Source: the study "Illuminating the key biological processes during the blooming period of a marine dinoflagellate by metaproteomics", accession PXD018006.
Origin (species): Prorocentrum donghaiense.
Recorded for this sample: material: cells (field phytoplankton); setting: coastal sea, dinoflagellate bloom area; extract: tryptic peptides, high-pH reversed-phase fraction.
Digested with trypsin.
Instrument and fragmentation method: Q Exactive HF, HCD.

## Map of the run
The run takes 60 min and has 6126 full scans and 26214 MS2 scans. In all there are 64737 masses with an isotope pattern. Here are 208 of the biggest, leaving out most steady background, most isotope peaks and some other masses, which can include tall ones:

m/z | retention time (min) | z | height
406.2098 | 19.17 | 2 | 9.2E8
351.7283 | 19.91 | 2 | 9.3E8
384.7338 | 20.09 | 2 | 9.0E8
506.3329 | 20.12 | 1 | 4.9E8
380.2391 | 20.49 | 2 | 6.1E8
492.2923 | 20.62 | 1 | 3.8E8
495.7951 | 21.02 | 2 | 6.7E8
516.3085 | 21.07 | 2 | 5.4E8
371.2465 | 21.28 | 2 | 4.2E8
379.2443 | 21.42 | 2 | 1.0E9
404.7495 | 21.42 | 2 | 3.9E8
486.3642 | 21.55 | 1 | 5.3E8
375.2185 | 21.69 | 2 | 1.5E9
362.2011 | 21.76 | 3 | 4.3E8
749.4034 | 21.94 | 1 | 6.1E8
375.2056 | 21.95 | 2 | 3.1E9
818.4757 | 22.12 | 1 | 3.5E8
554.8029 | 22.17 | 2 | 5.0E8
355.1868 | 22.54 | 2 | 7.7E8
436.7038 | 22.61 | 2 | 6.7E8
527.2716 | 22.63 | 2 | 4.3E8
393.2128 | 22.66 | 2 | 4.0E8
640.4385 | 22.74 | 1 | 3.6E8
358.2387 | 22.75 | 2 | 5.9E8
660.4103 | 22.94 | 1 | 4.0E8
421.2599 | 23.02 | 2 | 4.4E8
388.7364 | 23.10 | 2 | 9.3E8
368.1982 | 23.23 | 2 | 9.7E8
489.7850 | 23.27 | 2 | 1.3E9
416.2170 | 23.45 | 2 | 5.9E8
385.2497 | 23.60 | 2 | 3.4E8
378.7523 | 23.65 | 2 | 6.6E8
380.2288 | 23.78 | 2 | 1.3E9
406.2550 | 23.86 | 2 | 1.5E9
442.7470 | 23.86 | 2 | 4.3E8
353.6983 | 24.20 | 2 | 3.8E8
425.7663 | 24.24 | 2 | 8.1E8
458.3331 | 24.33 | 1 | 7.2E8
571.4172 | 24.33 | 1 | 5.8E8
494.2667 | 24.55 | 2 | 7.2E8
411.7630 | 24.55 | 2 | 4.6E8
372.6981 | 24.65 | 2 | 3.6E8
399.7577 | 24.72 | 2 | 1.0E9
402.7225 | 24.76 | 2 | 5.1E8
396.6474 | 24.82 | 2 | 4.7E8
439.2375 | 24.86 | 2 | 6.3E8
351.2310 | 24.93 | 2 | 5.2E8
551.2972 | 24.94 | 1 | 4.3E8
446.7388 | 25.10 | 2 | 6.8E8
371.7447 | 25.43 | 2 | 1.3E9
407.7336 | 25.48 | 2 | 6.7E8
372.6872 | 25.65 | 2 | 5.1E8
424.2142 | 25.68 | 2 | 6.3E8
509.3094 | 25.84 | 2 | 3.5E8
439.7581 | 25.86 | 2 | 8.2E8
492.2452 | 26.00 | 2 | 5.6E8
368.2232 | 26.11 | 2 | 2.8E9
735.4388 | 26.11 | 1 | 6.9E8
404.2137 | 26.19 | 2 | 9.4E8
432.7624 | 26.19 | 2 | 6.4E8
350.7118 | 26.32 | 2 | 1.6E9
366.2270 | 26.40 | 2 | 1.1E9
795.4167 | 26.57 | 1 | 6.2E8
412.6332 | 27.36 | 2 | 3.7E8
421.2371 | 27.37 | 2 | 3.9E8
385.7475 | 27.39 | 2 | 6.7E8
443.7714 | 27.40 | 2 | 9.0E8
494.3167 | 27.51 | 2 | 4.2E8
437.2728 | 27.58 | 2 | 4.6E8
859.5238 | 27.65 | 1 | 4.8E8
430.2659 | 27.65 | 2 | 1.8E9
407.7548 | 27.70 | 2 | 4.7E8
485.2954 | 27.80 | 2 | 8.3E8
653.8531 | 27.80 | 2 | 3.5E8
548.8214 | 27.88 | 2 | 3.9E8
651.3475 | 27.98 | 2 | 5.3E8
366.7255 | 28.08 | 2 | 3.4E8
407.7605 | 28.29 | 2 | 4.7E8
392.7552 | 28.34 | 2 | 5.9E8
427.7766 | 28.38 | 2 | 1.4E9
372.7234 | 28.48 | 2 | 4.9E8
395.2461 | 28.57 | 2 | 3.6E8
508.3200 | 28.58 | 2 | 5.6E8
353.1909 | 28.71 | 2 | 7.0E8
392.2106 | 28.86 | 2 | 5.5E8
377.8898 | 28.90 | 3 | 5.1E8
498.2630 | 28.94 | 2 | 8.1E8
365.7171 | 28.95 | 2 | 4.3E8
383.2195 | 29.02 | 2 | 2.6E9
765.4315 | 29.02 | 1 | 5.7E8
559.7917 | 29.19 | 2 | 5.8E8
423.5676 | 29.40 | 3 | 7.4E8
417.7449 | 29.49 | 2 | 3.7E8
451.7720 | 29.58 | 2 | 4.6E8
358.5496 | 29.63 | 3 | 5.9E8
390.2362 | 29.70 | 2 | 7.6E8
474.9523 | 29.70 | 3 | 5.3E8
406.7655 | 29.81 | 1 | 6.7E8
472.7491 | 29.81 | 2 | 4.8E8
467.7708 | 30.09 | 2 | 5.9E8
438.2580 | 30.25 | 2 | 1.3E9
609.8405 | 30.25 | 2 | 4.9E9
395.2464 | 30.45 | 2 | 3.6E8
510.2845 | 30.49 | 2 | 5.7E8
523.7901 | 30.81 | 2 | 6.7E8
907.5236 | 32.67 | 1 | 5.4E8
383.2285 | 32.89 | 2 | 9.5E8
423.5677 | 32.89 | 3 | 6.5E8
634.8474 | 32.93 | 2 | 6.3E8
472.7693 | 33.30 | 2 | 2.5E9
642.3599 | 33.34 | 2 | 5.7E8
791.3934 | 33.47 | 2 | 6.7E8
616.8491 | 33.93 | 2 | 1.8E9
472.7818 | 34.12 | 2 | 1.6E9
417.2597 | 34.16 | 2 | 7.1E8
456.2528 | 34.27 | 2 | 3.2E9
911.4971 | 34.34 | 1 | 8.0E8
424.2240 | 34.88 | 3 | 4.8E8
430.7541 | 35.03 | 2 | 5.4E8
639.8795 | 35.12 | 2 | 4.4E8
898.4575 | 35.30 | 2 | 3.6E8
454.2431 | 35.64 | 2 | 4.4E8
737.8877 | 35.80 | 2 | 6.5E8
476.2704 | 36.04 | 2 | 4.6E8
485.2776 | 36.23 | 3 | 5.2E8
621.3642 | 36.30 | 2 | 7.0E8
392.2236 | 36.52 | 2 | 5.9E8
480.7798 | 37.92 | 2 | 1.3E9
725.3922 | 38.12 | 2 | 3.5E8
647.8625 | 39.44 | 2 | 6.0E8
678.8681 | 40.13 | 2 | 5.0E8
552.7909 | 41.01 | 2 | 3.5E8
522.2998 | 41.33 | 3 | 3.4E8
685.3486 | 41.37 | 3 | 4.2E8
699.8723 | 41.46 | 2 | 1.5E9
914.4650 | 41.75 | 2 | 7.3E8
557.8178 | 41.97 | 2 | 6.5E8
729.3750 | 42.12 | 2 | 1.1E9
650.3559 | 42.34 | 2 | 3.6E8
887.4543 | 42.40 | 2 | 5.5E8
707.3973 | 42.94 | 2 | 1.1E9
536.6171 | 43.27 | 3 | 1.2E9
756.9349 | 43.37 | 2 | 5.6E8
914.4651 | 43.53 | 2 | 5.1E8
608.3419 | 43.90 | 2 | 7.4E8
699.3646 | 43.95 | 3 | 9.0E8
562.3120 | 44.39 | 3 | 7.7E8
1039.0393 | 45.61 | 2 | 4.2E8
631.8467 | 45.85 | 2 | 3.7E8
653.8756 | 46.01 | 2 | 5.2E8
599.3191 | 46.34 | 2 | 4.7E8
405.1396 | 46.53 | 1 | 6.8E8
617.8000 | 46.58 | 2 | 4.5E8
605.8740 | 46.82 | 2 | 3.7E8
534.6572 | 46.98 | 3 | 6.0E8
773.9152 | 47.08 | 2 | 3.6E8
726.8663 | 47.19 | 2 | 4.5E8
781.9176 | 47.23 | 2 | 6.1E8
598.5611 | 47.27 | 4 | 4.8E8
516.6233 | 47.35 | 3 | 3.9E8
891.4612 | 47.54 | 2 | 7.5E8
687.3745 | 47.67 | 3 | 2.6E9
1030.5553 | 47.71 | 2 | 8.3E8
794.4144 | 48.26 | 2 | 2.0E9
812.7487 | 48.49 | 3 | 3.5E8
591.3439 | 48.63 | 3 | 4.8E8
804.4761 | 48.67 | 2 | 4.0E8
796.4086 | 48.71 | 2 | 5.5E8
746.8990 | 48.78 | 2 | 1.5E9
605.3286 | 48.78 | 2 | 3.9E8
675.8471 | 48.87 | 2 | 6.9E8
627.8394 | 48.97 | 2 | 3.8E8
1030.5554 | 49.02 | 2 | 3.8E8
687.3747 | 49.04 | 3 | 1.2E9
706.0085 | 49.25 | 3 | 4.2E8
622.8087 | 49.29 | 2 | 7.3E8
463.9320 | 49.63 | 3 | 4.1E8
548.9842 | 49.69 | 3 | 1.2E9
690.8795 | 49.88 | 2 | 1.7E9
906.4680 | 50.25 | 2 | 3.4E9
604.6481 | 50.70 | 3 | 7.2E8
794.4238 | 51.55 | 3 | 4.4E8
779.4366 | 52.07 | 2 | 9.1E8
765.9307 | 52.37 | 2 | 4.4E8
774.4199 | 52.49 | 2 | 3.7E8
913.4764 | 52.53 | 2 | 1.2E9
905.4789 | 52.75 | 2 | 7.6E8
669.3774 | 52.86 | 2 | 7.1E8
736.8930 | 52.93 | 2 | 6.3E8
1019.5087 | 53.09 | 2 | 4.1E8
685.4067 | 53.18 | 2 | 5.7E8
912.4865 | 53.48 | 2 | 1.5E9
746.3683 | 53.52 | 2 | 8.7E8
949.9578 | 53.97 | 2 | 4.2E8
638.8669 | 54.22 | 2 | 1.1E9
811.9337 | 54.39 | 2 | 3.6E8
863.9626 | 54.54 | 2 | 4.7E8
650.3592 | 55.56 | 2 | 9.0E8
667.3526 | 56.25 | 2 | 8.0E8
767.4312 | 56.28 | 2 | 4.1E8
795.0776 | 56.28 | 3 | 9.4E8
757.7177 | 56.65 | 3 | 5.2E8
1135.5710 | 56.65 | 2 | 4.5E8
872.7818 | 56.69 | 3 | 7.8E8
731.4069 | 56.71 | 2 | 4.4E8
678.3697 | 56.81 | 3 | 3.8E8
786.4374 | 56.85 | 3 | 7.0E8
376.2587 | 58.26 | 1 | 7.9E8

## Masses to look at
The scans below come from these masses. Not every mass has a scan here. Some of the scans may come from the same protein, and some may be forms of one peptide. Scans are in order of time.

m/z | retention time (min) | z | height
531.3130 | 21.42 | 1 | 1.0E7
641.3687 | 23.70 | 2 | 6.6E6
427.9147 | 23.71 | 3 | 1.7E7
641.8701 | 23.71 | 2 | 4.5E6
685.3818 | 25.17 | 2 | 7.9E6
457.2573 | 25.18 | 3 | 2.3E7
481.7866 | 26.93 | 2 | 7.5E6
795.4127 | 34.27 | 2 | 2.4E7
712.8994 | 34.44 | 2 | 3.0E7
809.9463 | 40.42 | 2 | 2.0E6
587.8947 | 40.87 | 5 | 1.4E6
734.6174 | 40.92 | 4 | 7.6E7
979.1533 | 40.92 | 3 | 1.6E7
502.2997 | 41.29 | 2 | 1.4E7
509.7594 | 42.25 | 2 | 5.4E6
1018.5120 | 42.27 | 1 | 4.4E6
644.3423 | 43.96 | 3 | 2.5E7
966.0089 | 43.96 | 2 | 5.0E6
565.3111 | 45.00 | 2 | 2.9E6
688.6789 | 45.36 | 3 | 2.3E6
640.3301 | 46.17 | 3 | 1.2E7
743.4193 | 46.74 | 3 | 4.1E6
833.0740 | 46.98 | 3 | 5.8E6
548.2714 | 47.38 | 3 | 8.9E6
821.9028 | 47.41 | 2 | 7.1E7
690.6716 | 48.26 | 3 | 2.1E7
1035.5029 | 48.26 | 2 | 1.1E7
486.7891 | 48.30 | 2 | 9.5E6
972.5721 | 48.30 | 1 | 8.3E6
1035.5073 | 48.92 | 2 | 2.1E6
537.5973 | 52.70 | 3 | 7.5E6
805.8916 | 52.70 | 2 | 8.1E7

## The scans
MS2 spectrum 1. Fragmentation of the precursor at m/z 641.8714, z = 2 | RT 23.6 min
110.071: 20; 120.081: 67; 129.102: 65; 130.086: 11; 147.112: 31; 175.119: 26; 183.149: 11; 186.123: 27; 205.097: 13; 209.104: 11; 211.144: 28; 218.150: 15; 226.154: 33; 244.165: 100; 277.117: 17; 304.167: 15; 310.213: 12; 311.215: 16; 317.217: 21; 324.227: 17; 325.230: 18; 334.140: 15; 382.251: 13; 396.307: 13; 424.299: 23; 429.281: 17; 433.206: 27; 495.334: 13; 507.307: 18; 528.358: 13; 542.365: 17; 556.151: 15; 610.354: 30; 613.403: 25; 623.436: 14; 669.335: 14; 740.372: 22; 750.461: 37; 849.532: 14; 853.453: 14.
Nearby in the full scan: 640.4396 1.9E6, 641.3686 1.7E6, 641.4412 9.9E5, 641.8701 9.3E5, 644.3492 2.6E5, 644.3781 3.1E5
Fragment ions: 147.112 -> y1 +K, 244.165 -> y2 +P, 429.281 -> y4 +GK, 542.365 -> y5 +I, 613.403 -> y6 +A, 750.461 -> y7 +H, 849.532 -> y8 +V, 304.167 -> b3 +VGF, 433.206 -> b4 +E, 669.335 -> b6 +VH, 740.372 -> b7 +A, 853.453 -> b8 +I, 130.086 -> y1-NH3, 226.154 -> y2-H2O, 129.102 -> a2, 186.123 -> int GK, 205.097 -> int GF, 209.104 -> int HA, 277.117 -> int FE, 334.140 -> int GFE, 110.071 -> imm H, 120.081 -> imm F
Candidate: VGFEVHAIGKPK as its M+1 isotope
Match probability: 0.99
Other contenders: nothing close

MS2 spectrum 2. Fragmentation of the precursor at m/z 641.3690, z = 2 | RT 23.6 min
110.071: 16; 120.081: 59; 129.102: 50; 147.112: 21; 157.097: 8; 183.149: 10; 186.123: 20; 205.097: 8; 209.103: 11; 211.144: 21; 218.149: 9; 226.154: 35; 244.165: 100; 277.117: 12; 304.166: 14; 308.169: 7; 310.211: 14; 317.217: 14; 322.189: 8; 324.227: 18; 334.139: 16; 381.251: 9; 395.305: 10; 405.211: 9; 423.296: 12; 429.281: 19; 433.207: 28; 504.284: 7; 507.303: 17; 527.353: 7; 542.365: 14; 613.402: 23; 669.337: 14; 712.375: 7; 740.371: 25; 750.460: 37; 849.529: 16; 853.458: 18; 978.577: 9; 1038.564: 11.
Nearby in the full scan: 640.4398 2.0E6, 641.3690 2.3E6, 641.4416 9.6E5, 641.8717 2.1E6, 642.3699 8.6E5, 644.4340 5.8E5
Fragment ions: 147.112 -> y1 +K, 244.165 -> y2 +P, 429.281 -> y4 +GK, 542.365 -> y5 +I, 613.402 -> y6 +A, 750.460 -> y7 +H, 849.529 -> y8 +V, 978.577 -> y9 +E, 157.097 -> b2 +VG, 304.166 -> b3 +F, 433.207 -> b4 +E, 669.337 -> b6 +VH, 740.371 -> b7 +A, 853.458 -> b8 +I, 1038.564 -> b10 +GK, 226.154 -> y2-H2O, 129.102 -> a2, 405.211 -> a4, 712.375 -> a7, 186.123 -> int GK, 205.097 -> int GF, 209.103 -> int HA, 277.117 -> int FE, 308.169 -> int VHA, 322.189 -> int HAI, 334.139 -> int GFE, 110.071 -> imm H, 120.081 -> imm F
Candidate: VGFEVHAIGKPK
Match probability: 0.99
Other contenders: nothing close

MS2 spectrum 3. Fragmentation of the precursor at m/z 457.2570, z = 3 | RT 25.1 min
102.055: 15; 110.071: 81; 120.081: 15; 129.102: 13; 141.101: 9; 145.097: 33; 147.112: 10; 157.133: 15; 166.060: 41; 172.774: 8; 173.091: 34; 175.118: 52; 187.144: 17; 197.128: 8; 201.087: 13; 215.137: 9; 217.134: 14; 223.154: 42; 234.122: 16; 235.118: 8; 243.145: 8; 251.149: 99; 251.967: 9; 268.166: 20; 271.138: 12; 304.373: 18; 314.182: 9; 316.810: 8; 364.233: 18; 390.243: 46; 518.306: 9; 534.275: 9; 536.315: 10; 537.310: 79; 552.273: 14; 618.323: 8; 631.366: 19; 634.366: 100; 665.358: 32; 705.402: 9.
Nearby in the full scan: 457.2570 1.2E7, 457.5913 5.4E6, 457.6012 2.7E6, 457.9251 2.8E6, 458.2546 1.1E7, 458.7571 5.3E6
Fragment ions: 175.118 -> y1 +R, 390.243 -> y3 +SK, 537.310 -> y4 +F, 634.366 -> y5 +P, 705.402 -> y6 +A, 251.149 -> b2 +IH, 364.233 -> b3 +I, 536.315 -> b5 +TA, 665.358 -> b6 +E, 534.275 -> b10^2, 518.306 -> b5-H2O, 223.154 -> a2, 145.097 -> int TA-CO, 173.091 -> int TA, 187.144 -> int IT-CO, 197.128 -> int IT-H2O, 201.087 -> int AE, 215.137 -> int IT, 102.055 -> imm E, 110.071 -> imm H, 120.081 -> imm F
Candidate: IHITAEAPFSKR
Match probability: 0.99
Other contenders: nothing close

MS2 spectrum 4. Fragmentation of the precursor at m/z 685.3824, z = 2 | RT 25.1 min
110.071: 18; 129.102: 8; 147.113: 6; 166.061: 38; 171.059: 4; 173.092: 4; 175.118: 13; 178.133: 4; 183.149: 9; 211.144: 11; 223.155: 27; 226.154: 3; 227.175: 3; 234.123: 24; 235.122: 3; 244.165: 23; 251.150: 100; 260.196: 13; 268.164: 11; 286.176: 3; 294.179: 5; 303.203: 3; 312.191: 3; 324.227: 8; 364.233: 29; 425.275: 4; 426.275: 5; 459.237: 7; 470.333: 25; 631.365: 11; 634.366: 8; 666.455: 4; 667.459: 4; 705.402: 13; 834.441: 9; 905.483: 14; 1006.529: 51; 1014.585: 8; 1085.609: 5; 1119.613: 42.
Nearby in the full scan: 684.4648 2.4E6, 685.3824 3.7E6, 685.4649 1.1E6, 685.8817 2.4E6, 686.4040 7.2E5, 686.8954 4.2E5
Same neutral mass as scan 3, at another charge and at about the same time. Recurring here: scan 3's b2, b3, y1, y5 and y6.
Fragment ions: 175.118 -> y1 +R, 634.366 -> y5, 705.402 -> y6 +A, 834.441 -> y7 +E, 905.483 -> y8 +A, 1006.529 -> y9 +T, 1119.613 -> y10 +I, 251.150 -> b2 +IH, 364.233 -> b3 +I, 223.155 -> a2, 173.092 -> int TA, 268.164 -> int ITA-H2O, 286.176 -> int ITA, 110.071 -> imm H
Candidate: IHITAEAPFSKR
Match probability: 0.99
Other contenders: nothing close

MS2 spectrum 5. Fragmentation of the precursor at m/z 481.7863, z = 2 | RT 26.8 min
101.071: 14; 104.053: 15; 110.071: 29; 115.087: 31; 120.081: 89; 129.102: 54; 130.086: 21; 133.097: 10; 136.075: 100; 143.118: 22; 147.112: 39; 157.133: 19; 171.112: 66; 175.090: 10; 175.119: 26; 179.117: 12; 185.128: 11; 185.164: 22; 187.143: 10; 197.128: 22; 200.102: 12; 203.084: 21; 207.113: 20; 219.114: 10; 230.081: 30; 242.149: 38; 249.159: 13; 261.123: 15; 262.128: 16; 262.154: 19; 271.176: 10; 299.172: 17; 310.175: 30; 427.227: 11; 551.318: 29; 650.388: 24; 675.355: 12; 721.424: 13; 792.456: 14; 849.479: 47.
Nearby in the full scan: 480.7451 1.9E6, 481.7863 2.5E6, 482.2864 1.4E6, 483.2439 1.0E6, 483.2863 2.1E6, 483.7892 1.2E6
Fragment ions: 147.112 -> y1 +K, 551.318 -> y4 +QYL, 650.388 -> y5 +V, 721.424 -> y6 +A, 792.456 -> y7 +A, 171.112 -> b2 +GI, 242.149 -> b3 +A, 129.102 -> y1-H2O, 130.086 -> y1-NH3, 143.118 -> a2, 299.172 -> int AVQ, 101.071 -> imm Q, 136.075 -> imm Y
Candidate: GIAAVQYLK
Match probability: 0.75
Other contenders: LGALGYLQK - 0.15

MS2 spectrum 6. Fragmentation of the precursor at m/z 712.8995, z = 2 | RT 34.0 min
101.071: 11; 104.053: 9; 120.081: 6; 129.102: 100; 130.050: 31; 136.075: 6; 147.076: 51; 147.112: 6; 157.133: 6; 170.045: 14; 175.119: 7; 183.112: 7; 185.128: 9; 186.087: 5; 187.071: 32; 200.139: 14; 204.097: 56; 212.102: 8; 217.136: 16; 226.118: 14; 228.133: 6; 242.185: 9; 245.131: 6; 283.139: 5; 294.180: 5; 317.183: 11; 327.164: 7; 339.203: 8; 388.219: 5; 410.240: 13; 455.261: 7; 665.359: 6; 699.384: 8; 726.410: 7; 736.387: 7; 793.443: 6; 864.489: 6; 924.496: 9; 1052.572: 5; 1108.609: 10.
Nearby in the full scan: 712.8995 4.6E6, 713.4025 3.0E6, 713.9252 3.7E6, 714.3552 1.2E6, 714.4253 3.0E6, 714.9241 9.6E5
Fragment ions: 147.076 -> y1 +Q, 204.097 -> y2 +G, 317.183 -> y3 +L, 388.219 -> y4 +A, 726.410 -> y7 +PQL, 1052.572 -> y11, 245.131 -> b2 +ML, 699.384 -> b7, 924.496 -> b9 +PQ, 1108.609 -> b11 +LA, 130.050 -> y1-NH3, 186.087 -> y2-H2O, 187.071 -> y2-NH3, 217.136 -> a2, 157.133 -> int LA-CO, 185.128 -> int LA, 226.118 -> int PQ, 242.185 -> int LK, 327.164 -> int PGTA, 339.203 -> int PQL, 410.240 -> int APQL, 101.071 -> imm Q, 104.053 -> imm M
Candidate: MLKPGTAPQLALGQ
Match probability: 0.99
Other contenders: nothing close

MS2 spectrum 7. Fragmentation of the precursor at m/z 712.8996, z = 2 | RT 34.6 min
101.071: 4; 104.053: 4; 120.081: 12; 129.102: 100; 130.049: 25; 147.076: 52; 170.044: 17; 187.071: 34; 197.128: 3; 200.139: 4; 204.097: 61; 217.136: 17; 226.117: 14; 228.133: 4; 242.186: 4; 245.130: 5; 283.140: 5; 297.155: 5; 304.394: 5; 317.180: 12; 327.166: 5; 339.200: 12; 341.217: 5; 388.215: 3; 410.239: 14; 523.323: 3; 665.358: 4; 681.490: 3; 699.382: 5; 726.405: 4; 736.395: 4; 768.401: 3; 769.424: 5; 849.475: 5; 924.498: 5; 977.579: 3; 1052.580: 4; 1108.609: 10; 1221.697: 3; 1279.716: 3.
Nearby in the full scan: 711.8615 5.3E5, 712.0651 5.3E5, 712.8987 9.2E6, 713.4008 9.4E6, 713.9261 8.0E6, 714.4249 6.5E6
The same precursor as scan 6. Recurring here: scan 6's b9, b11, y1, y2, y3, y4, y7 and y11.
Fragment ions: 147.076 -> y1 +Q, 204.097 -> y2 +G, 317.180 -> y3 +L, 388.215 -> y4 +A, 726.405 -> y7 +PQL, 1052.580 -> y11, 245.130 -> b2 +ML, 699.382 -> b7, 924.498 -> b9 +PQ, 1108.609 -> b11 +LA, 1221.697 -> b12 +L, 130.049 -> y1-NH3, 187.071 -> y2-NH3, 217.136 -> a2, 226.117 -> int PQ, 242.186 -> int LK, 297.155 -> int APQ, 327.166 -> int PGTA, 339.200 -> int PQL, 410.239 -> int APQL, 523.323 -> int PQLAL, 101.071 -> imm Q, 104.053 -> imm M
Candidate: MLKPGTAPQLALGQ
Match probability: 0.99
Other contenders: nothing close

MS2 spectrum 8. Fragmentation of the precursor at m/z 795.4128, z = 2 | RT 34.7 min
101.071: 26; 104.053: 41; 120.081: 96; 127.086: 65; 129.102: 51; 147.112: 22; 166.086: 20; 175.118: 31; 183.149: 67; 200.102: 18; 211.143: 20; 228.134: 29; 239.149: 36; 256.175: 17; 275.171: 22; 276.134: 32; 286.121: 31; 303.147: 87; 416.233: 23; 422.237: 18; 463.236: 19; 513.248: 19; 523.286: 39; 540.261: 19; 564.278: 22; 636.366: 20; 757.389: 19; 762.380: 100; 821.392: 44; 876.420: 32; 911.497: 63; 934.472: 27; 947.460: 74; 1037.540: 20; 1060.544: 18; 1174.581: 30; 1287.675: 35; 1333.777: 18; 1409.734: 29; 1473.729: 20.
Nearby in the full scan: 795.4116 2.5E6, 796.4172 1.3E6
Fragment ions: 147.112 -> y1 +K, 275.171 -> y2 +Q, 463.236 -> y4 +GM, 564.278 -> y5 +T, 762.380 -> y7 +PT, 876.420 -> y8 +N, 947.460 -> y9 +A, 1060.544 -> y10 +I, 1174.581 -> y11 +N, 1287.675 -> y12 +L, 303.147 -> b2 +MK(+43.01), 416.233 -> b3 +L, 129.102 -> y1-H2O, 286.121 -> b2-NH3, 513.248 -> b4-NH3, 228.134 -> int LN, 101.071 -> imm Q, 104.053 -> imm M
Candidate: MK(+43.01)LNIANPTTGMQK
Match probability: 0.85
Other contenders: nothing close

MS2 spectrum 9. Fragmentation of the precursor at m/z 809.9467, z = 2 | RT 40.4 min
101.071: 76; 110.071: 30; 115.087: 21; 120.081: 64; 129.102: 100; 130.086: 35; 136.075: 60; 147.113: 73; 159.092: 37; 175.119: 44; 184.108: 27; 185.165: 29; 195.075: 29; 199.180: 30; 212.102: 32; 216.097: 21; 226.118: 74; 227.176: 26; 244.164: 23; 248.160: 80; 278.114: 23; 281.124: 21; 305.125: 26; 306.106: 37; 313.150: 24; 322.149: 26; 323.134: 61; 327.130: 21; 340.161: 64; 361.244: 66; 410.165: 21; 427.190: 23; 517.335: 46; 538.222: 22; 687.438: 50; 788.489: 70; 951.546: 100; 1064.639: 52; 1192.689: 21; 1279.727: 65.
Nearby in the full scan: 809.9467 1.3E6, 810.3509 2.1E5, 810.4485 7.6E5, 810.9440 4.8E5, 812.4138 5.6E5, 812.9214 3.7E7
Fragment ions: 147.113 -> y1 +K, 248.160 -> y2 +T, 361.244 -> y3 +I, 517.335 -> y5 +GV, 687.438 -> y7 +GL, 788.489 -> y8 +T, 951.546 -> y9 +Y, 1064.639 -> y10 +L, 1192.689 -> y11 +Q, 1279.727 -> y12 +S, 212.102 -> b2 +NP, 340.161 -> b3 +Q, 427.190 -> b4 +S, 129.102 -> y1-H2O, 130.086 -> y1-NH3, 195.075 -> b2-NH3, 322.149 -> b3-H2O, 323.134 -> b3-NH3, 410.165 -> b4-NH3, 538.222 -> b5-NH3, 184.108 -> a2, 216.097 -> int QS, 226.118 -> int PQ, 313.150 -> int PQS, 101.071 -> imm Q, 136.075 -> imm Y
Candidate: NPQSQLYTGLGVITK
Match probability: 0.99
Other contenders: nothing close

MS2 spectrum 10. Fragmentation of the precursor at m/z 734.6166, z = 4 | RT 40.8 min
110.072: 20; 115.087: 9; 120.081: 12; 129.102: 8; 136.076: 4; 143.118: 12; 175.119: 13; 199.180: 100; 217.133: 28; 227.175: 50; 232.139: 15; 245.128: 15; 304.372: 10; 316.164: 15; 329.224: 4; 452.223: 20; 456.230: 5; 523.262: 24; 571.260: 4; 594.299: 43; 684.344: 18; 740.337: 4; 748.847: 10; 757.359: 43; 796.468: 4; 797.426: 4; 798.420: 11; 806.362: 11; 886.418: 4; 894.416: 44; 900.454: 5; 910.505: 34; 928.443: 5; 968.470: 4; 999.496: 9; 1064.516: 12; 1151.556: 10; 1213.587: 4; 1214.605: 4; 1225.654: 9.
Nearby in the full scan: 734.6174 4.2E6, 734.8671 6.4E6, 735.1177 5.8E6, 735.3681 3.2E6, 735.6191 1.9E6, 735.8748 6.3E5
Fragment ions: 175.119 -> y1 +R, 232.139 -> y2 +G, 452.223 -> y4 +GY, 523.262 -> y5 +A, 594.299 -> y6 +A, 757.359 -> y7 +Y, 894.416 -> y8 +H, 1064.516 -> y10 +GL, 1151.556 -> y11 +S, 748.847 -> y15^2, 806.362 -> y16^2 +D, 227.175 -> b2 +LL, 796.468 -> b7, 910.505 -> b8 +N, 1225.654 -> b11 +PFA, 740.337 -> y7-NH3, 798.420 -> b15-H2O^2, 199.180 -> a2, 217.133 -> int PF-CO, 245.128 -> int PF, 316.164 -> int PFA, 456.230 -> int NRAN, 110.072 -> imm H, 120.081 -> imm F, 136.076 -> imm Y
Candidate: LLLDNRANPFAVDSSGNSGLHYAAGYGR
Match probability: 0.99
Other contenders: nothing close

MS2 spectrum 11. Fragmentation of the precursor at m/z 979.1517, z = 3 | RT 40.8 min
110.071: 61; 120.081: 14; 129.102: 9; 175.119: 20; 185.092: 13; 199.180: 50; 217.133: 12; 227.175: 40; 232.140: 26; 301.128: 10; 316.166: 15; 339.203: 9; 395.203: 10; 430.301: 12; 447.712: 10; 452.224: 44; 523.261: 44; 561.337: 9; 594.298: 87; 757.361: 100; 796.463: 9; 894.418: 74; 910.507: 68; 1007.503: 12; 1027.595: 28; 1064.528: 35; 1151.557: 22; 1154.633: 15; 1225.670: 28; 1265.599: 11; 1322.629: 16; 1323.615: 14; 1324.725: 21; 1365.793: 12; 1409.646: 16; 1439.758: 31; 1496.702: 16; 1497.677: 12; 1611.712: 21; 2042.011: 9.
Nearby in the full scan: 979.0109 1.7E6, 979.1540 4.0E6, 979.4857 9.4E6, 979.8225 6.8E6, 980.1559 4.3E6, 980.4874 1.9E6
The same neutral mass as scan 10, in a different charge state and at about the same time. Recurring here: that scan's y2, y4, y5, y6, y7, y8, y10 and y11.
Fragment ions: 175.119 -> y1 +R, 232.140 -> y2 +G, 395.203 -> y3 +Y, 452.224 -> y4 +G, 523.261 -> y5 +A, 594.298 -> y6 +A, 757.361 -> y7 +Y, 894.418 -> y8 +H, 447.712 -> y8^2, 1007.503 -> y9 +L, 1064.528 -> y10 +G, 1151.557 -> y11 +S, 1265.599 -> y12 +N, 1322.629 -> y13 +G, 1409.646 -> y14 +S, 1611.712 -> y16 +DS, 227.175 -> b2 +LL, 796.463 -> b7, 910.507 -> b8 +N, 1154.633 -> b10 +PF, 1225.670 -> b11 +A, 1324.725 -> b12 +V, 1439.758 -> b13 +D, 2042.011 -> b20, 199.180 -> a2, 301.128 -> int HY, 316.166 -> int PFA, 110.071 -> imm H, 120.081 -> imm F
Candidate: LLLDNRANPFAVDSSGNSGLHYAAGYGR
Match probability: 0.99
Other contenders: nothing close

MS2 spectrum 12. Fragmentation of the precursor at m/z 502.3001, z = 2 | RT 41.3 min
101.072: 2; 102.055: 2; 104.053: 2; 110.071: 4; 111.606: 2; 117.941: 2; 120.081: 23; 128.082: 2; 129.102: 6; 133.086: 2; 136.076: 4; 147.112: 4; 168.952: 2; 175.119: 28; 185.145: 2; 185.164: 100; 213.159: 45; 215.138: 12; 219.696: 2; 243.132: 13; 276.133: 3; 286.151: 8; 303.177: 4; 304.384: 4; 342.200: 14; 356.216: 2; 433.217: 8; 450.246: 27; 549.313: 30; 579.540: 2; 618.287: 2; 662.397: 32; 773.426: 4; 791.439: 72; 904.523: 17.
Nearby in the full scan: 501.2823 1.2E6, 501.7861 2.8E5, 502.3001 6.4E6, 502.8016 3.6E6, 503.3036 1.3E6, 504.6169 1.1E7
Fragment ions: no ion series assigned
Candidate: no confident match

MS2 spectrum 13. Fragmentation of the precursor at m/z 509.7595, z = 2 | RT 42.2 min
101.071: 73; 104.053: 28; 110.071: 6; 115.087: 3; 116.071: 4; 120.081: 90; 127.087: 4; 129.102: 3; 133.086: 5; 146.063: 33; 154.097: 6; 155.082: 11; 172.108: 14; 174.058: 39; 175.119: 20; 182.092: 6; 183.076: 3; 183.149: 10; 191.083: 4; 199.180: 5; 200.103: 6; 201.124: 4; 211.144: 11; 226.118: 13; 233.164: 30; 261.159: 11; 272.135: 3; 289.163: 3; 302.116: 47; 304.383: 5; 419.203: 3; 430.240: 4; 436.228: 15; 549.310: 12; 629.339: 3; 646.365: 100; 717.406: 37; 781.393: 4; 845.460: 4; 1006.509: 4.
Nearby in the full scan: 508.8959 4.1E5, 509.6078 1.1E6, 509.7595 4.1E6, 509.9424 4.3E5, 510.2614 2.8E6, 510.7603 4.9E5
Fragment ions: 175.119 -> y1 +R, 289.163 -> y2 +N, 436.228 -> y3 +F, 549.310 -> y4 +L, 646.365 -> y5 +P, 717.406 -> y6 +A, 845.460 -> y7 +Q, 174.058 -> b1 +(+42.01)-M, 302.116 -> b2 +Q, 272.135 -> y2-NH3, 419.203 -> y3-NH3, 629.339 -> y5-NH3, 146.063 -> a1, 172.108 -> int QA-CO, 183.149 -> int PL-CO, 200.103 -> int QA, 211.144 -> int PL, 233.164 -> int LF-CO, 261.159 -> int LF, 101.071 -> imm Q, 104.053 -> imm M, 120.081 -> imm F
Candidate: (+42.01)-MQAPLFNR
Match probability: 0.99
Other contenders: nothing close

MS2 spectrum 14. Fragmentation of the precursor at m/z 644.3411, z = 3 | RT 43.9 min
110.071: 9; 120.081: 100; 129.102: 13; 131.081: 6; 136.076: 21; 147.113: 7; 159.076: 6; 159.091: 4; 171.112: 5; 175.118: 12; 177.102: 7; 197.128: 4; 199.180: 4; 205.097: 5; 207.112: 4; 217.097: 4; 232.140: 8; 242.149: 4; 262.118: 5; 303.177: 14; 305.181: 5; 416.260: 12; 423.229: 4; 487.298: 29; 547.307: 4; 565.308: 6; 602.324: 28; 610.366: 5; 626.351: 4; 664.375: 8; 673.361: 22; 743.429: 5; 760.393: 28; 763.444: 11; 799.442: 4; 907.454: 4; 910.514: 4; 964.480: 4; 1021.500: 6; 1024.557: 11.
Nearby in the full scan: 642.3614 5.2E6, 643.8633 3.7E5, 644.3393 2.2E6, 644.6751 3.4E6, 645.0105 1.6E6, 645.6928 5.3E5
Fragment ions: 175.118 -> y1 +R, 232.140 -> y2 +G, 303.177 -> y3 +A, 416.260 -> y4 +L, 487.298 -> y5 +A, 602.324 -> y6 +D, 673.361 -> y7 +A, 760.393 -> y8 +S, 907.454 -> y9 +F, 964.480 -> y10 +G, 1021.500 -> y11 +G, 171.112 -> b2 +IG, 242.149 -> b3 +A, 565.308 -> b6 +VHS, 664.375 -> b7 +V, 763.444 -> b8 +V, 910.514 -> b9 +F, 1024.557 -> b11 +GG, 131.081 -> int SA-CO, 159.076 -> int SA, 177.102 -> int FG-CO, 205.097 -> int FG, 262.118 -> int FGG, 110.071 -> imm H, 120.081 -> imm F
Candidate: IGAVHSVVFGGFSADALAGR
Match probability: 0.99
Other contenders: nothing close

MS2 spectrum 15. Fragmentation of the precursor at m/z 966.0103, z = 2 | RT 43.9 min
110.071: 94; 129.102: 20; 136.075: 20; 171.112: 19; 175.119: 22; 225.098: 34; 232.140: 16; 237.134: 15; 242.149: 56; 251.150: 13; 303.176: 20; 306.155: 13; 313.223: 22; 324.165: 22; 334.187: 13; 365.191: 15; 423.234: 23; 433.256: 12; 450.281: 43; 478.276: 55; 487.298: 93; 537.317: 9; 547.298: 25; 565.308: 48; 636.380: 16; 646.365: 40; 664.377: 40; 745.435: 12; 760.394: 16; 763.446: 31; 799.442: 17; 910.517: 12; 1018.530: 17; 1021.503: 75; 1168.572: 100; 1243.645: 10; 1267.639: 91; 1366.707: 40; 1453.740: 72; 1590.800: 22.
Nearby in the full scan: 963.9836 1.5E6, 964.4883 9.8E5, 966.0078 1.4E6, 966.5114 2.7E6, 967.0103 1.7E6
The same neutral mass as scan 14, in a different charge state and at about the same time. Recurring here: that scan's b8, b9, y1, y2, y3, y5, y8 and y11.
Fragment ions: 175.119 -> y1 +R, 232.140 -> y2 +G, 303.176 -> y3 +A, 487.298 -> y5 +AL, 760.394 -> y8 +SAD, 1021.503 -> y11 +GGF, 1168.572 -> y12 +F, 1267.639 -> y13 +V, 1366.707 -> y14 +V, 1453.740 -> y15 +S, 1590.800 -> y16 +H, 171.112 -> b2 +IG, 242.149 -> b3 +A, 478.276 -> b5 +VH, 565.308 -> b6 +S, 664.377 -> b7 +V, 763.446 -> b8 +V, 910.517 -> b9 +F, 547.298 -> b6-H2O, 646.365 -> b7-H2O, 745.435 -> b8-H2O, 450.281 -> a5, 537.317 -> a6, 636.380 -> a7, 225.098 -> int HS, 237.134 -> int VH, 306.155 -> int VHS-H2O, 324.165 -> int VHS, 365.191 -> int GAVH, 423.234 -> int VHSV, 110.071 -> imm H
Candidate: IGAVHSVVFGGFSADALAGR
Match probability: 0.99
Other contenders: nothing close

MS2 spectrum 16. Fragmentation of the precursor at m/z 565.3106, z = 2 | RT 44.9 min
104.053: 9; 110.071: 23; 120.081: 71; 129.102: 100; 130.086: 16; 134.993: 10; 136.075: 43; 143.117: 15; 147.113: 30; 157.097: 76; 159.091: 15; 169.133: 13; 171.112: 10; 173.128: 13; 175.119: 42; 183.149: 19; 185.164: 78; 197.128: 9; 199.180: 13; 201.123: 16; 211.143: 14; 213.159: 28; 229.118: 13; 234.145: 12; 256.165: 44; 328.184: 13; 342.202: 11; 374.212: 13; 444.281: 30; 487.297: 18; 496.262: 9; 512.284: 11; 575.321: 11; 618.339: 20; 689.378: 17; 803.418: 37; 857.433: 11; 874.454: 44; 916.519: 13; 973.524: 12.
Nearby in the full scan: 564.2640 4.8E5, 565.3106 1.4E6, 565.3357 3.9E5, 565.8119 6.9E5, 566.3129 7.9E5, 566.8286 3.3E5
Fragment ions: 175.119 -> y1 +R, 374.212 -> y3 +AQ, 487.297 -> y4 +L, 618.339 -> y5 +M, 689.378 -> y6 +A, 803.418 -> y7 +N, 874.454 -> y8 +A, 973.524 -> y9 +V, 157.097 -> b1 +(+43.01)-L, 256.165 -> b2 +V, 512.284 -> b5 +ANA, 857.433 -> y8-NH3, 129.102 -> a1, 143.117 -> int VA-CO, 171.112 -> int VA, 104.053 -> imm M
Candidate: (+43.01)-LVANAMLAQR
Match probability: 0.85
Other contenders: nothing close

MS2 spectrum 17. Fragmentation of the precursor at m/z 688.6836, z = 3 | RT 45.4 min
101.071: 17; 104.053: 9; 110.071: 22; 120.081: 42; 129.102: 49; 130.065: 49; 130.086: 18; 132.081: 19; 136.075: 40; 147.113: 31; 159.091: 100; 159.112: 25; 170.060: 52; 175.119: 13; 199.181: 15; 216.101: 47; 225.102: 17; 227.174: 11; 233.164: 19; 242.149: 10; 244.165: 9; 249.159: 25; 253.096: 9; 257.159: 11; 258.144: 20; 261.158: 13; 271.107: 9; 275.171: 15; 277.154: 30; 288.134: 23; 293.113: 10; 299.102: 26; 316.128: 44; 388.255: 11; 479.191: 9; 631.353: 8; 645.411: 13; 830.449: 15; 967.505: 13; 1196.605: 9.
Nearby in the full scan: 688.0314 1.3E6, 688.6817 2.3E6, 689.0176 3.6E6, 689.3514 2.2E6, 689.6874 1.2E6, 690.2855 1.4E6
Fragment ions: 147.113 -> y1 +K, 275.171 -> y2 +Q, 388.255 -> y3 +L, 631.353 -> y5 +GW, 830.449 -> y7 +AQ, 967.505 -> y8 +H, 1196.605 -> y10 +TQ, 316.128 -> b2 +WE, 479.191 -> b3 +Y, 129.102 -> y1-H2O, 130.086 -> y1-NH3, 257.159 -> y2-H2O, 258.144 -> y2-NH3, 288.134 -> a2, 199.181 -> int LL-CO, 227.174 -> int LL, 242.149 -> int LQ, 249.159 -> int YL-CO, 277.154 -> int YL, 293.113 -> int EY, 101.071 -> imm Q, 110.071 -> imm H, 136.075 -> imm Y, 159.091 -> imm W
Candidate: WEYLLYTQHAQGWLQK
Match probability: 0.99
Other contenders: nothing close

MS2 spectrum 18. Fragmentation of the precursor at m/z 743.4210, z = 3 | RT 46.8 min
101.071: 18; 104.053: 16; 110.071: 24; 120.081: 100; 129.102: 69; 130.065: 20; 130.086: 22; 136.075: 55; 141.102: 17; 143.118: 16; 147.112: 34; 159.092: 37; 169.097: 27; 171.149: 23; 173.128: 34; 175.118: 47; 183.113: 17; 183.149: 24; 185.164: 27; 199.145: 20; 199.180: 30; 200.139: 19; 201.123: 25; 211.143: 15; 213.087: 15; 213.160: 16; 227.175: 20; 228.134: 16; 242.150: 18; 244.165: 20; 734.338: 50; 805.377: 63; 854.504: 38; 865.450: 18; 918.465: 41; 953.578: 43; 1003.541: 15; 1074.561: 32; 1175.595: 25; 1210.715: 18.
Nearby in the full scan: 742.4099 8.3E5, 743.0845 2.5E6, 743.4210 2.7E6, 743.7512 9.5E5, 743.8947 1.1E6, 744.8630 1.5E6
Fragment ions: 175.118 -> y1 +R, 734.338 -> y6, 805.377 -> y7 +A, 918.465 -> y8 +L, 1074.561 -> y10 +GV, 1175.595 -> y11 +T, 854.504 -> b8, 953.578 -> b9 +V, 1210.715 -> b12 +VTG, 101.071 -> imm Q
Candidate: RLAVLETAVVTGVLASQEQSR as its M+1 isotope
Match probability: 0.90
Other contenders: nothing close

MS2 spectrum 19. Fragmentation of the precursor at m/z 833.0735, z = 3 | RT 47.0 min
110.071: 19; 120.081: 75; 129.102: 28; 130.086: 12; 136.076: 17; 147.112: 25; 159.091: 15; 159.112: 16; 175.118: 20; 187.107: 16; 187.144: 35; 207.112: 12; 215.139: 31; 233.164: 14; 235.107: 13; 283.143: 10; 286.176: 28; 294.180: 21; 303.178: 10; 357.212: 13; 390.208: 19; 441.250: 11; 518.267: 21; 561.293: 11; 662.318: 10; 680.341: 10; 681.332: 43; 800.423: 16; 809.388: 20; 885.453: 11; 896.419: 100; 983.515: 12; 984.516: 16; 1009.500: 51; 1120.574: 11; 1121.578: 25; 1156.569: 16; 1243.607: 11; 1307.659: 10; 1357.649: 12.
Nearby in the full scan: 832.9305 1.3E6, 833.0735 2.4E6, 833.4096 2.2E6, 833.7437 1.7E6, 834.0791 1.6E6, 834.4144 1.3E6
Fragment ions: 175.118 -> y1 +R, 303.178 -> y3 +GA, 390.208 -> y4 +S, 518.267 -> y5 +Q, 681.332 -> y6 +Y, 809.388 -> y7 +Q, 1009.500 -> y9 +VT, 1156.569 -> y10 +F, 1243.607 -> y11 +S, 1357.649 -> y12 +N, 283.143 -> b5^2, 662.318 -> b12-H2O^2, 207.112 -> int SF-CO, 235.107 -> int SF, 110.071 -> imm H, 120.081 -> imm F, 136.076 -> imm Y
Candidate: DPAKH(+15.99)DISFLNSFVTQYQSGAR
Match probability: 0.40
Other contenders: DP(+15.99)AKHDISFLNSFVTQYQSGAR - 0.30

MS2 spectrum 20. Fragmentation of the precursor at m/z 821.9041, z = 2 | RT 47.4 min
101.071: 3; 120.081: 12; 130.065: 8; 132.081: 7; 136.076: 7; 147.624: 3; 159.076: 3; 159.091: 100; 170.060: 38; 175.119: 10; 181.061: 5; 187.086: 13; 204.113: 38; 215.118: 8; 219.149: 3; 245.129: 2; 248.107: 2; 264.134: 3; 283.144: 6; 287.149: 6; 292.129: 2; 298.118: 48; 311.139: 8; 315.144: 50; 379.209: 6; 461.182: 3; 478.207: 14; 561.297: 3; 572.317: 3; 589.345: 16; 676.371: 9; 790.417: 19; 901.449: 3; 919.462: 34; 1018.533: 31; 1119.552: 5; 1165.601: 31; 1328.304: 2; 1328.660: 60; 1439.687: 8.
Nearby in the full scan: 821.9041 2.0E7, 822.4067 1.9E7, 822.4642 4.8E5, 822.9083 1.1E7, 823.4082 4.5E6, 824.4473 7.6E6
Fragment ions: 175.119 -> y1 +R, 379.209 -> y3 +GF, 589.345 -> y5 +PL, 676.371 -> y6 +S, 790.417 -> y7 +N, 919.462 -> y8 +E, 1018.533 -> y9 +V, 1165.601 -> y10 +F, 1328.660 -> y11 +Y, 315.144 -> b2 +WQ, 478.207 -> b3 +Y, 572.317 -> y5-NH3, 901.449 -> y8-H2O, 1439.687 -> y12-NH3, 298.118 -> b2-NH3, 461.182 -> b3-NH3, 287.149 -> a2, 264.134 -> int QY-CO, 283.144 -> int YF-CO, 292.129 -> int QY, 311.139 -> int YF, 101.071 -> imm Q, 120.081 -> imm F, 136.076 -> imm Y, 159.091 -> imm W
Candidate: WQYFVENSPLGFR
Match probability: 0.99
Other contenders: nothing close

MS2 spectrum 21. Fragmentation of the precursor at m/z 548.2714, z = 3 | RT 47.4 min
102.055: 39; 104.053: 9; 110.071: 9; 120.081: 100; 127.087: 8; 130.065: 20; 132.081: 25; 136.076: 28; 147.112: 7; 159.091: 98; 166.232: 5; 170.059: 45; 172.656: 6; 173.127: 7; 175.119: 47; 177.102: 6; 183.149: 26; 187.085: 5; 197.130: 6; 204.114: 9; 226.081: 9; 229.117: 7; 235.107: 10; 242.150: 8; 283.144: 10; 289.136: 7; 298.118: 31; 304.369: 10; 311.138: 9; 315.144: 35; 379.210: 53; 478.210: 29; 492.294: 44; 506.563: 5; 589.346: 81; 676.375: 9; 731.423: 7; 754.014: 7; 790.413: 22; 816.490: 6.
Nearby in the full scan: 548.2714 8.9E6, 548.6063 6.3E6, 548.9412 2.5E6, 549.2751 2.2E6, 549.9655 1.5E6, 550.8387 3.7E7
The same neutral mass as scan 20, at another charge and at about the same time. The peaks in common include that scan's b2, b3, y1, y3, y5, y6 and y7.
Fragment ions: 175.119 -> y1 +R, 379.210 -> y3 +GF, 492.294 -> y4 +L, 589.346 -> y5 +P, 676.375 -> y6 +S, 790.413 -> y7 +N, 315.144 -> b2 +WQ, 478.210 -> b3 +Y, 298.118 -> b2-NH3, 229.117 -> int VE, 283.144 -> int YF-CO, 311.138 -> int YF, 102.055 -> imm E, 120.081 -> imm F, 136.076 -> imm Y, 159.091 -> imm W
Candidate: WQYFVENSPLGFR
Match probability: 0.99
Other contenders: nothing close

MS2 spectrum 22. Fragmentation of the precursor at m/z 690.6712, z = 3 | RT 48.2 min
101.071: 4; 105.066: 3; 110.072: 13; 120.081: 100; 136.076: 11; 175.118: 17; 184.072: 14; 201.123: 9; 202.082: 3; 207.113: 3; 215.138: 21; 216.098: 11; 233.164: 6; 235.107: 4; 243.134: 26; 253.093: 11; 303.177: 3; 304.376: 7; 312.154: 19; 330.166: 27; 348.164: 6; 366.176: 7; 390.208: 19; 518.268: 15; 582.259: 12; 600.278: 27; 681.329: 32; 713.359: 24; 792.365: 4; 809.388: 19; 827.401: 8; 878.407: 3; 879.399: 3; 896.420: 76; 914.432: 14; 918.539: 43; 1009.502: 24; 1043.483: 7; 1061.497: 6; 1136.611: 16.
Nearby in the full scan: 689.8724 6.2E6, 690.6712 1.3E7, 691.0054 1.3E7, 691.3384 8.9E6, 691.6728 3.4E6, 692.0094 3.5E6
Fragment ions: 175.118 -> y1 +R, 303.177 -> y3 +GA, 390.208 -> y4 +S, 518.268 -> y5 +Q, 681.329 -> y6 +Y, 809.388 -> y7 +Q, 1009.502 -> y9 +VT, 253.093 -> b2 +HD, 366.176 -> b3 +I, 600.278 -> b5 +SF, 713.359 -> b6 +L, 827.401 -> b7 +N, 914.432 -> b8 +S, 1061.497 -> b9 +F, 792.365 -> y7-NH3, 348.164 -> b3-H2O, 582.259 -> b5-H2O, 896.420 -> b8-H2O, 1043.483 -> b9-H2O, 184.072 -> int NS-H2O, 201.123 -> int IS, 202.082 -> int NS, 207.113 -> int SF-CO, 216.098 -> int QS, 235.107 -> int SF, 101.071 -> imm Q, 110.072 -> imm H, 120.081 -> imm F, 136.076 -> imm Y
Candidate: HDISFLNSFVTQYQSGAR
Match probability: 0.99
Other contenders: nothing close

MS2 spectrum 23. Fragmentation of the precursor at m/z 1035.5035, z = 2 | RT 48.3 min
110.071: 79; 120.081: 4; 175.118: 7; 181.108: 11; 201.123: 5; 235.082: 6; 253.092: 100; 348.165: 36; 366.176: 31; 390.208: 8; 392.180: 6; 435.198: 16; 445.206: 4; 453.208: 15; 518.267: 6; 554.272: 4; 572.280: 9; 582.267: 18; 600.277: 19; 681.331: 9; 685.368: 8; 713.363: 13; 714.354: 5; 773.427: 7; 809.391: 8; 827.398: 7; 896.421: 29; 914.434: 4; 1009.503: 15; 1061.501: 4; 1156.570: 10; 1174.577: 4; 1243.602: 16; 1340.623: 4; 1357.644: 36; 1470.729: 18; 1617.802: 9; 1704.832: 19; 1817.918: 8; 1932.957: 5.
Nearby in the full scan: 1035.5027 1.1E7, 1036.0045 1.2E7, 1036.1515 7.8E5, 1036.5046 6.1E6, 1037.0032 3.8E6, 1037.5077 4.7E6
The same neutral mass as scan 22, in a different charge state and at about the same time. Shared peaks include that scan's b8, b9, y1, y4, y5, y6, y7 and y9.
Fragment ions: 175.118 -> y1 +R, 390.208 -> y4 +SGA, 518.267 -> y5 +Q, 681.331 -> y6 +Y, 809.391 -> y7 +Q, 1009.503 -> y9 +VT, 1156.570 -> y10 +F, 1243.602 -> y11 +S, 1357.644 -> y12 +N, 1470.729 -> y13 +L, 1617.802 -> y14 +F, 1704.832 -> y15 +S, 1817.918 -> y16 +I, 253.092 -> b2 +HD, 366.176 -> b3 +I, 453.208 -> b4 +S, 600.277 -> b5 +F, 713.363 -> b6 +L, 827.398 -> b7 +N, 914.434 -> b8 +S, 1061.501 -> b9 +F, 1340.623 -> y12-NH3, 235.082 -> b2-H2O, 348.165 -> b3-H2O, 435.198 -> b4-H2O, 582.267 -> b5-H2O, 896.421 -> b8-H2O, 572.280 -> b10-NH3^2, 685.368 -> a6, 201.123 -> int IS, 110.071 -> imm H, 120.081 -> imm F
Candidate: HDISFLNSFVTQYQSGAR
Match probability: 0.99
Other contenders: nothing close

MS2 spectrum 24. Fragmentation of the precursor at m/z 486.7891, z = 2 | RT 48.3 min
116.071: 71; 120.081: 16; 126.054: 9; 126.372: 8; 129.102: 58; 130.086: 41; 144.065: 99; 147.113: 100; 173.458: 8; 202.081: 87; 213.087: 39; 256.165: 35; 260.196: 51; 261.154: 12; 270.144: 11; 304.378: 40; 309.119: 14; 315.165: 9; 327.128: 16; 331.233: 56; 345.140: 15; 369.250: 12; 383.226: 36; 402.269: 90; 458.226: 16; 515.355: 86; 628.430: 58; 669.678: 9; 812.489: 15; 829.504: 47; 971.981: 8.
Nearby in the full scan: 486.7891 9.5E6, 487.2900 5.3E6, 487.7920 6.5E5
Fragment ions: 147.113 -> y1 +K, 260.196 -> y2 +L, 331.233 -> y3 +A, 402.269 -> y4 +A, 515.355 -> y5 +L, 628.430 -> y6 +L, 829.504 -> y8 +SN, 144.065 -> b1 +(+42.01)-T, 345.140 -> b3 +SN, 458.226 -> b4 +L, 129.102 -> y1-H2O, 130.086 -> y1-NH3, 812.489 -> y8-NH3, 213.087 -> b2-H2O, 327.128 -> b3-H2O, 116.071 -> a1, 202.081 -> int SN, 256.165 -> int LAA, 315.165 -> int SNL, 369.250 -> int LLAA
Candidate: (+42.01)-TSNLLAALK
Match probability: 0.99
Other contenders: nothing close

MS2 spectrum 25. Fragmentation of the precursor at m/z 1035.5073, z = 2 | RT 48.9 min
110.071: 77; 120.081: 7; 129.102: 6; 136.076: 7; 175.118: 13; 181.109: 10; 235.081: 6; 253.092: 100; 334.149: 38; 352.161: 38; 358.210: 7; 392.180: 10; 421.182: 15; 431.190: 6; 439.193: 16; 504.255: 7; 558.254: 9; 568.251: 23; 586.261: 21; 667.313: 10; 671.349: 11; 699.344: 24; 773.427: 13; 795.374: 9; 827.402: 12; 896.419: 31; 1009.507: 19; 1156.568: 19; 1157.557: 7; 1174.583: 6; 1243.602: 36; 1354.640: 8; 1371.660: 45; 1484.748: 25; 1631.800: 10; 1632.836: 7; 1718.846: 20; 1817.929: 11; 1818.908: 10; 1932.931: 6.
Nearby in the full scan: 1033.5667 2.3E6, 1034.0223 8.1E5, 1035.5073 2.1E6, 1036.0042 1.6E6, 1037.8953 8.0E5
Same precursor as scan 23. Recurring here: scan 23's b2, b7, y1, y9, y10 and y11.
Fragment ions: 175.118 -> y1 +R, 1009.507 -> y9, 1156.568 -> y10 +F, 1243.602 -> y11 +S, 1932.931 -> y17, 253.092 -> b2 +HD, 827.402 -> b7, 235.081 -> b2-H2O, 896.419 -> b8-H2O, 1371.660 -> b12-H2O, 110.071 -> imm H, 120.081 -> imm F, 136.076 -> imm Y
Candidate: HDISFLNSFVTQYQSGAR
Match probability: 0.90
Other contenders: nothing close

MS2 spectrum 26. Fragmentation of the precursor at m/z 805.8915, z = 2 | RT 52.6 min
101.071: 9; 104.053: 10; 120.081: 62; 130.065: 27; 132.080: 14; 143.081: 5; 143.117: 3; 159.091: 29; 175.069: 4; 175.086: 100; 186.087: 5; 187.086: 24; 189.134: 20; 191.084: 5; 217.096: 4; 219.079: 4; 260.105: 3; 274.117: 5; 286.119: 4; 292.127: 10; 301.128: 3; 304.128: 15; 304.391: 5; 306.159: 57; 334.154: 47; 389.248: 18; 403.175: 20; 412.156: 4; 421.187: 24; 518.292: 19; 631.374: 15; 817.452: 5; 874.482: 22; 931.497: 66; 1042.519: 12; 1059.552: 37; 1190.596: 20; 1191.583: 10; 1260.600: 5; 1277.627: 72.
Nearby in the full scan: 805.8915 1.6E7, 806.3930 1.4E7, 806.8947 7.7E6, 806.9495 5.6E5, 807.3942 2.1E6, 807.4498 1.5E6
Fragment ions: 189.134 -> y1 +R(+14.02), 389.248 -> y3 +SL, 518.292 -> y4 +E, 631.374 -> y5 +I, 817.452 -> y6 +W, 874.482 -> y7 +G, 931.497 -> y8 +G, 1059.552 -> y9 +Q, 1277.627 -> y11 +AM(+15.99), 334.154 -> b2 +FW, 1042.519 -> y9-NH3, 1260.600 -> y11-NH3, 306.159 -> a2, 186.087 -> int QG, 191.084 -> int AM(+15.99)-CO, 219.079 -> int AM(+15.99), 301.128 -> int GGW, 101.071 -> imm Q, 104.053 -> imm M, 120.081 -> imm F, 159.091 -> imm W
Candidate: FWAM(+15.99)QGGWIESLR(+14.02)
Match probability: 0.85
Other contenders: nothing close

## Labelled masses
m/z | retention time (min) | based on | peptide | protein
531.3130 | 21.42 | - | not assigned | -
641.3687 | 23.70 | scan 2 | VGFEVHAIGKPK | a variant or close relative of UDP-glucose 6-dehydrogenase (A0ABN9TII2)
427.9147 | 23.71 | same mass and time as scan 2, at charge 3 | VGFEVHAIGKPK | a variant or close relative of UDP-glucose 6-dehydrogenase (A0ABN9TII2)
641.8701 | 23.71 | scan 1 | VGFEVHAIGKPK as its M+1 isotope | a variant or close relative of UDP-glucose 6-dehydrogenase (A0ABN9TII2)
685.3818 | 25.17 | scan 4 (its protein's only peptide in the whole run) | IHITAEAPFSKR | Large ribosomal subunit protein eL22 (A0ABN9W594) (rests on one peptide)
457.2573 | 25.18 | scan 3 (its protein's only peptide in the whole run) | IHITAEAPFSKR | Large ribosomal subunit protein eL22 (A0ABN9W594) (rests on one peptide)
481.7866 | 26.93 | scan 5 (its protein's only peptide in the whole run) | GIAAVQYLK (uncertain) | Uncharacterized protein (A0ABN9WSS1), if the peptide is right (rests on one peptide)
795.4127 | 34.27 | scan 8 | MK(+43.01)LNIANPTTGMQK | 40S ribosomal protein S6 (A0ABN9TZ32)
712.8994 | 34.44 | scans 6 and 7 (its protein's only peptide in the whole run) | MLKPGTAPQLALGQ | Uncharacterized protein (A0ABN9XHR1) (rests on one peptide)
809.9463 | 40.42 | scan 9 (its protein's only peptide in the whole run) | NPQSQLYTGLGVITK | Ribosome biogenesis protein NSA2 homolog (A0ABN9TA78) (rests on one peptide)
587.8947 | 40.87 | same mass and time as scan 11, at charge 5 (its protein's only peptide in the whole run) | LLLDNRANPFAVDSSGNSGLHYAAGYGR | Uncharacterized protein (A0ABN9W615) (rests on one peptide)
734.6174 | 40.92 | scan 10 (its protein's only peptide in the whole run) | LLLDNRANPFAVDSSGNSGLHYAAGYGR | Uncharacterized protein (A0ABN9W615) (rests on one peptide)
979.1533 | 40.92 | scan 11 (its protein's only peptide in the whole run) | LLLDNRANPFAVDSSGNSGLHYAAGYGR | Uncharacterized protein (A0ABN9W615) (rests on one peptide)
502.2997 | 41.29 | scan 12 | not assigned | -
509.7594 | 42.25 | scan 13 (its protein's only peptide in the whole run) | (+42.01)-MQAPLFNR | SIS domain-containing protein (A0ABN9QJ99) (rests on one peptide)
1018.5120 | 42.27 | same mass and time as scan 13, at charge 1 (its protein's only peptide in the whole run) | (+42.01)-MQAPLFNR | SIS domain-containing protein (A0ABN9QJ99) (rests on one peptide)
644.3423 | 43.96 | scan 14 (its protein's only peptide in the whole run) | IGAVHSVVFGGFSADALAGR | Acetyl-coenzyme A synthetase (A0ABN9TK47) (rests on one peptide)
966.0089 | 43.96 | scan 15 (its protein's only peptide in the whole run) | IGAVHSVVFGGFSADALAGR | Acetyl-coenzyme A synthetase (A0ABN9TK47) (rests on one peptide)
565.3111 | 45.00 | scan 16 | (+43.01)-LVANAMLAQR | UDP-glucose 6-dehydrogenase (A0ABN9TII2)
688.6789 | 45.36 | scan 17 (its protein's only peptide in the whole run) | WEYLLYTQHAQGWLQK | Rhamnosyl O-methyltransferase (A0ABN9TDE7) (rests on one peptide)
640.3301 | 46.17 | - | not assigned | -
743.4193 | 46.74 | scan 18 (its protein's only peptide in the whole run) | RLAVLETAVVTGVLASQEQSR as its M+1 isotope | ABC transporter domain-containing protein (A0ABN9RUZ8) (rests on one peptide)
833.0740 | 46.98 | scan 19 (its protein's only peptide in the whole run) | DPAKH(+15.99)DISFLNSFVTQYQSGAR (only a guess) | Uncharacterized protein (A0ABN9XVY5), if the peptide is right (rests on one peptide)
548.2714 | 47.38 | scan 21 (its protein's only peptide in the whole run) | WQYFVENSPLGFR | Uncharacterized protein (A0ABN9SG11) (rests on one peptide)
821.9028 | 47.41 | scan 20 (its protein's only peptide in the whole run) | WQYFVENSPLGFR | Uncharacterized protein (A0ABN9SG11) (rests on one peptide)
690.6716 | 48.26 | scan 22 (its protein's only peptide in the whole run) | HDISFLNSFVTQYQSGAR | Uncharacterized protein (A0ABN9XVY5) (rests on one peptide)
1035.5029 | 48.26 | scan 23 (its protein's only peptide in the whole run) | HDISFLNSFVTQYQSGAR | Uncharacterized protein (A0ABN9XVY5) (rests on one peptide)
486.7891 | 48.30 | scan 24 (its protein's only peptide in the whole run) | (+42.01)-TSNLLAALK | Uncharacterized protein (A0ABN9Q7C8) (rests on one peptide)
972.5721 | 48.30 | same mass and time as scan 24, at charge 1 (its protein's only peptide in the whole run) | (+42.01)-TSNLLAALK | Uncharacterized protein (A0ABN9Q7C8) (rests on one peptide)
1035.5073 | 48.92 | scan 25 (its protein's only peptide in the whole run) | HDISFLNSFVTQYQSGAR | Uncharacterized protein (A0ABN9XVY5) (rests on one peptide)
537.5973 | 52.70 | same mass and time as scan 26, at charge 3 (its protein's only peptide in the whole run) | FWAM(+15.99)QGGWIESLR(+14.02) | psbC (rests on one peptide)
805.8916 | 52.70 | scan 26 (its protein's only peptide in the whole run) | FWAM(+15.99)QGGWIESLR(+14.02) | psbC (rests on one peptide)

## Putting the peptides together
- Scans 1, 2 and 16: 2 peptides of UDP-glucose 6-dehydrogenase (PCOR1329_LOCUS39441, A0ABN9TII2, Prorocentrum cordatum) or of its close relatives.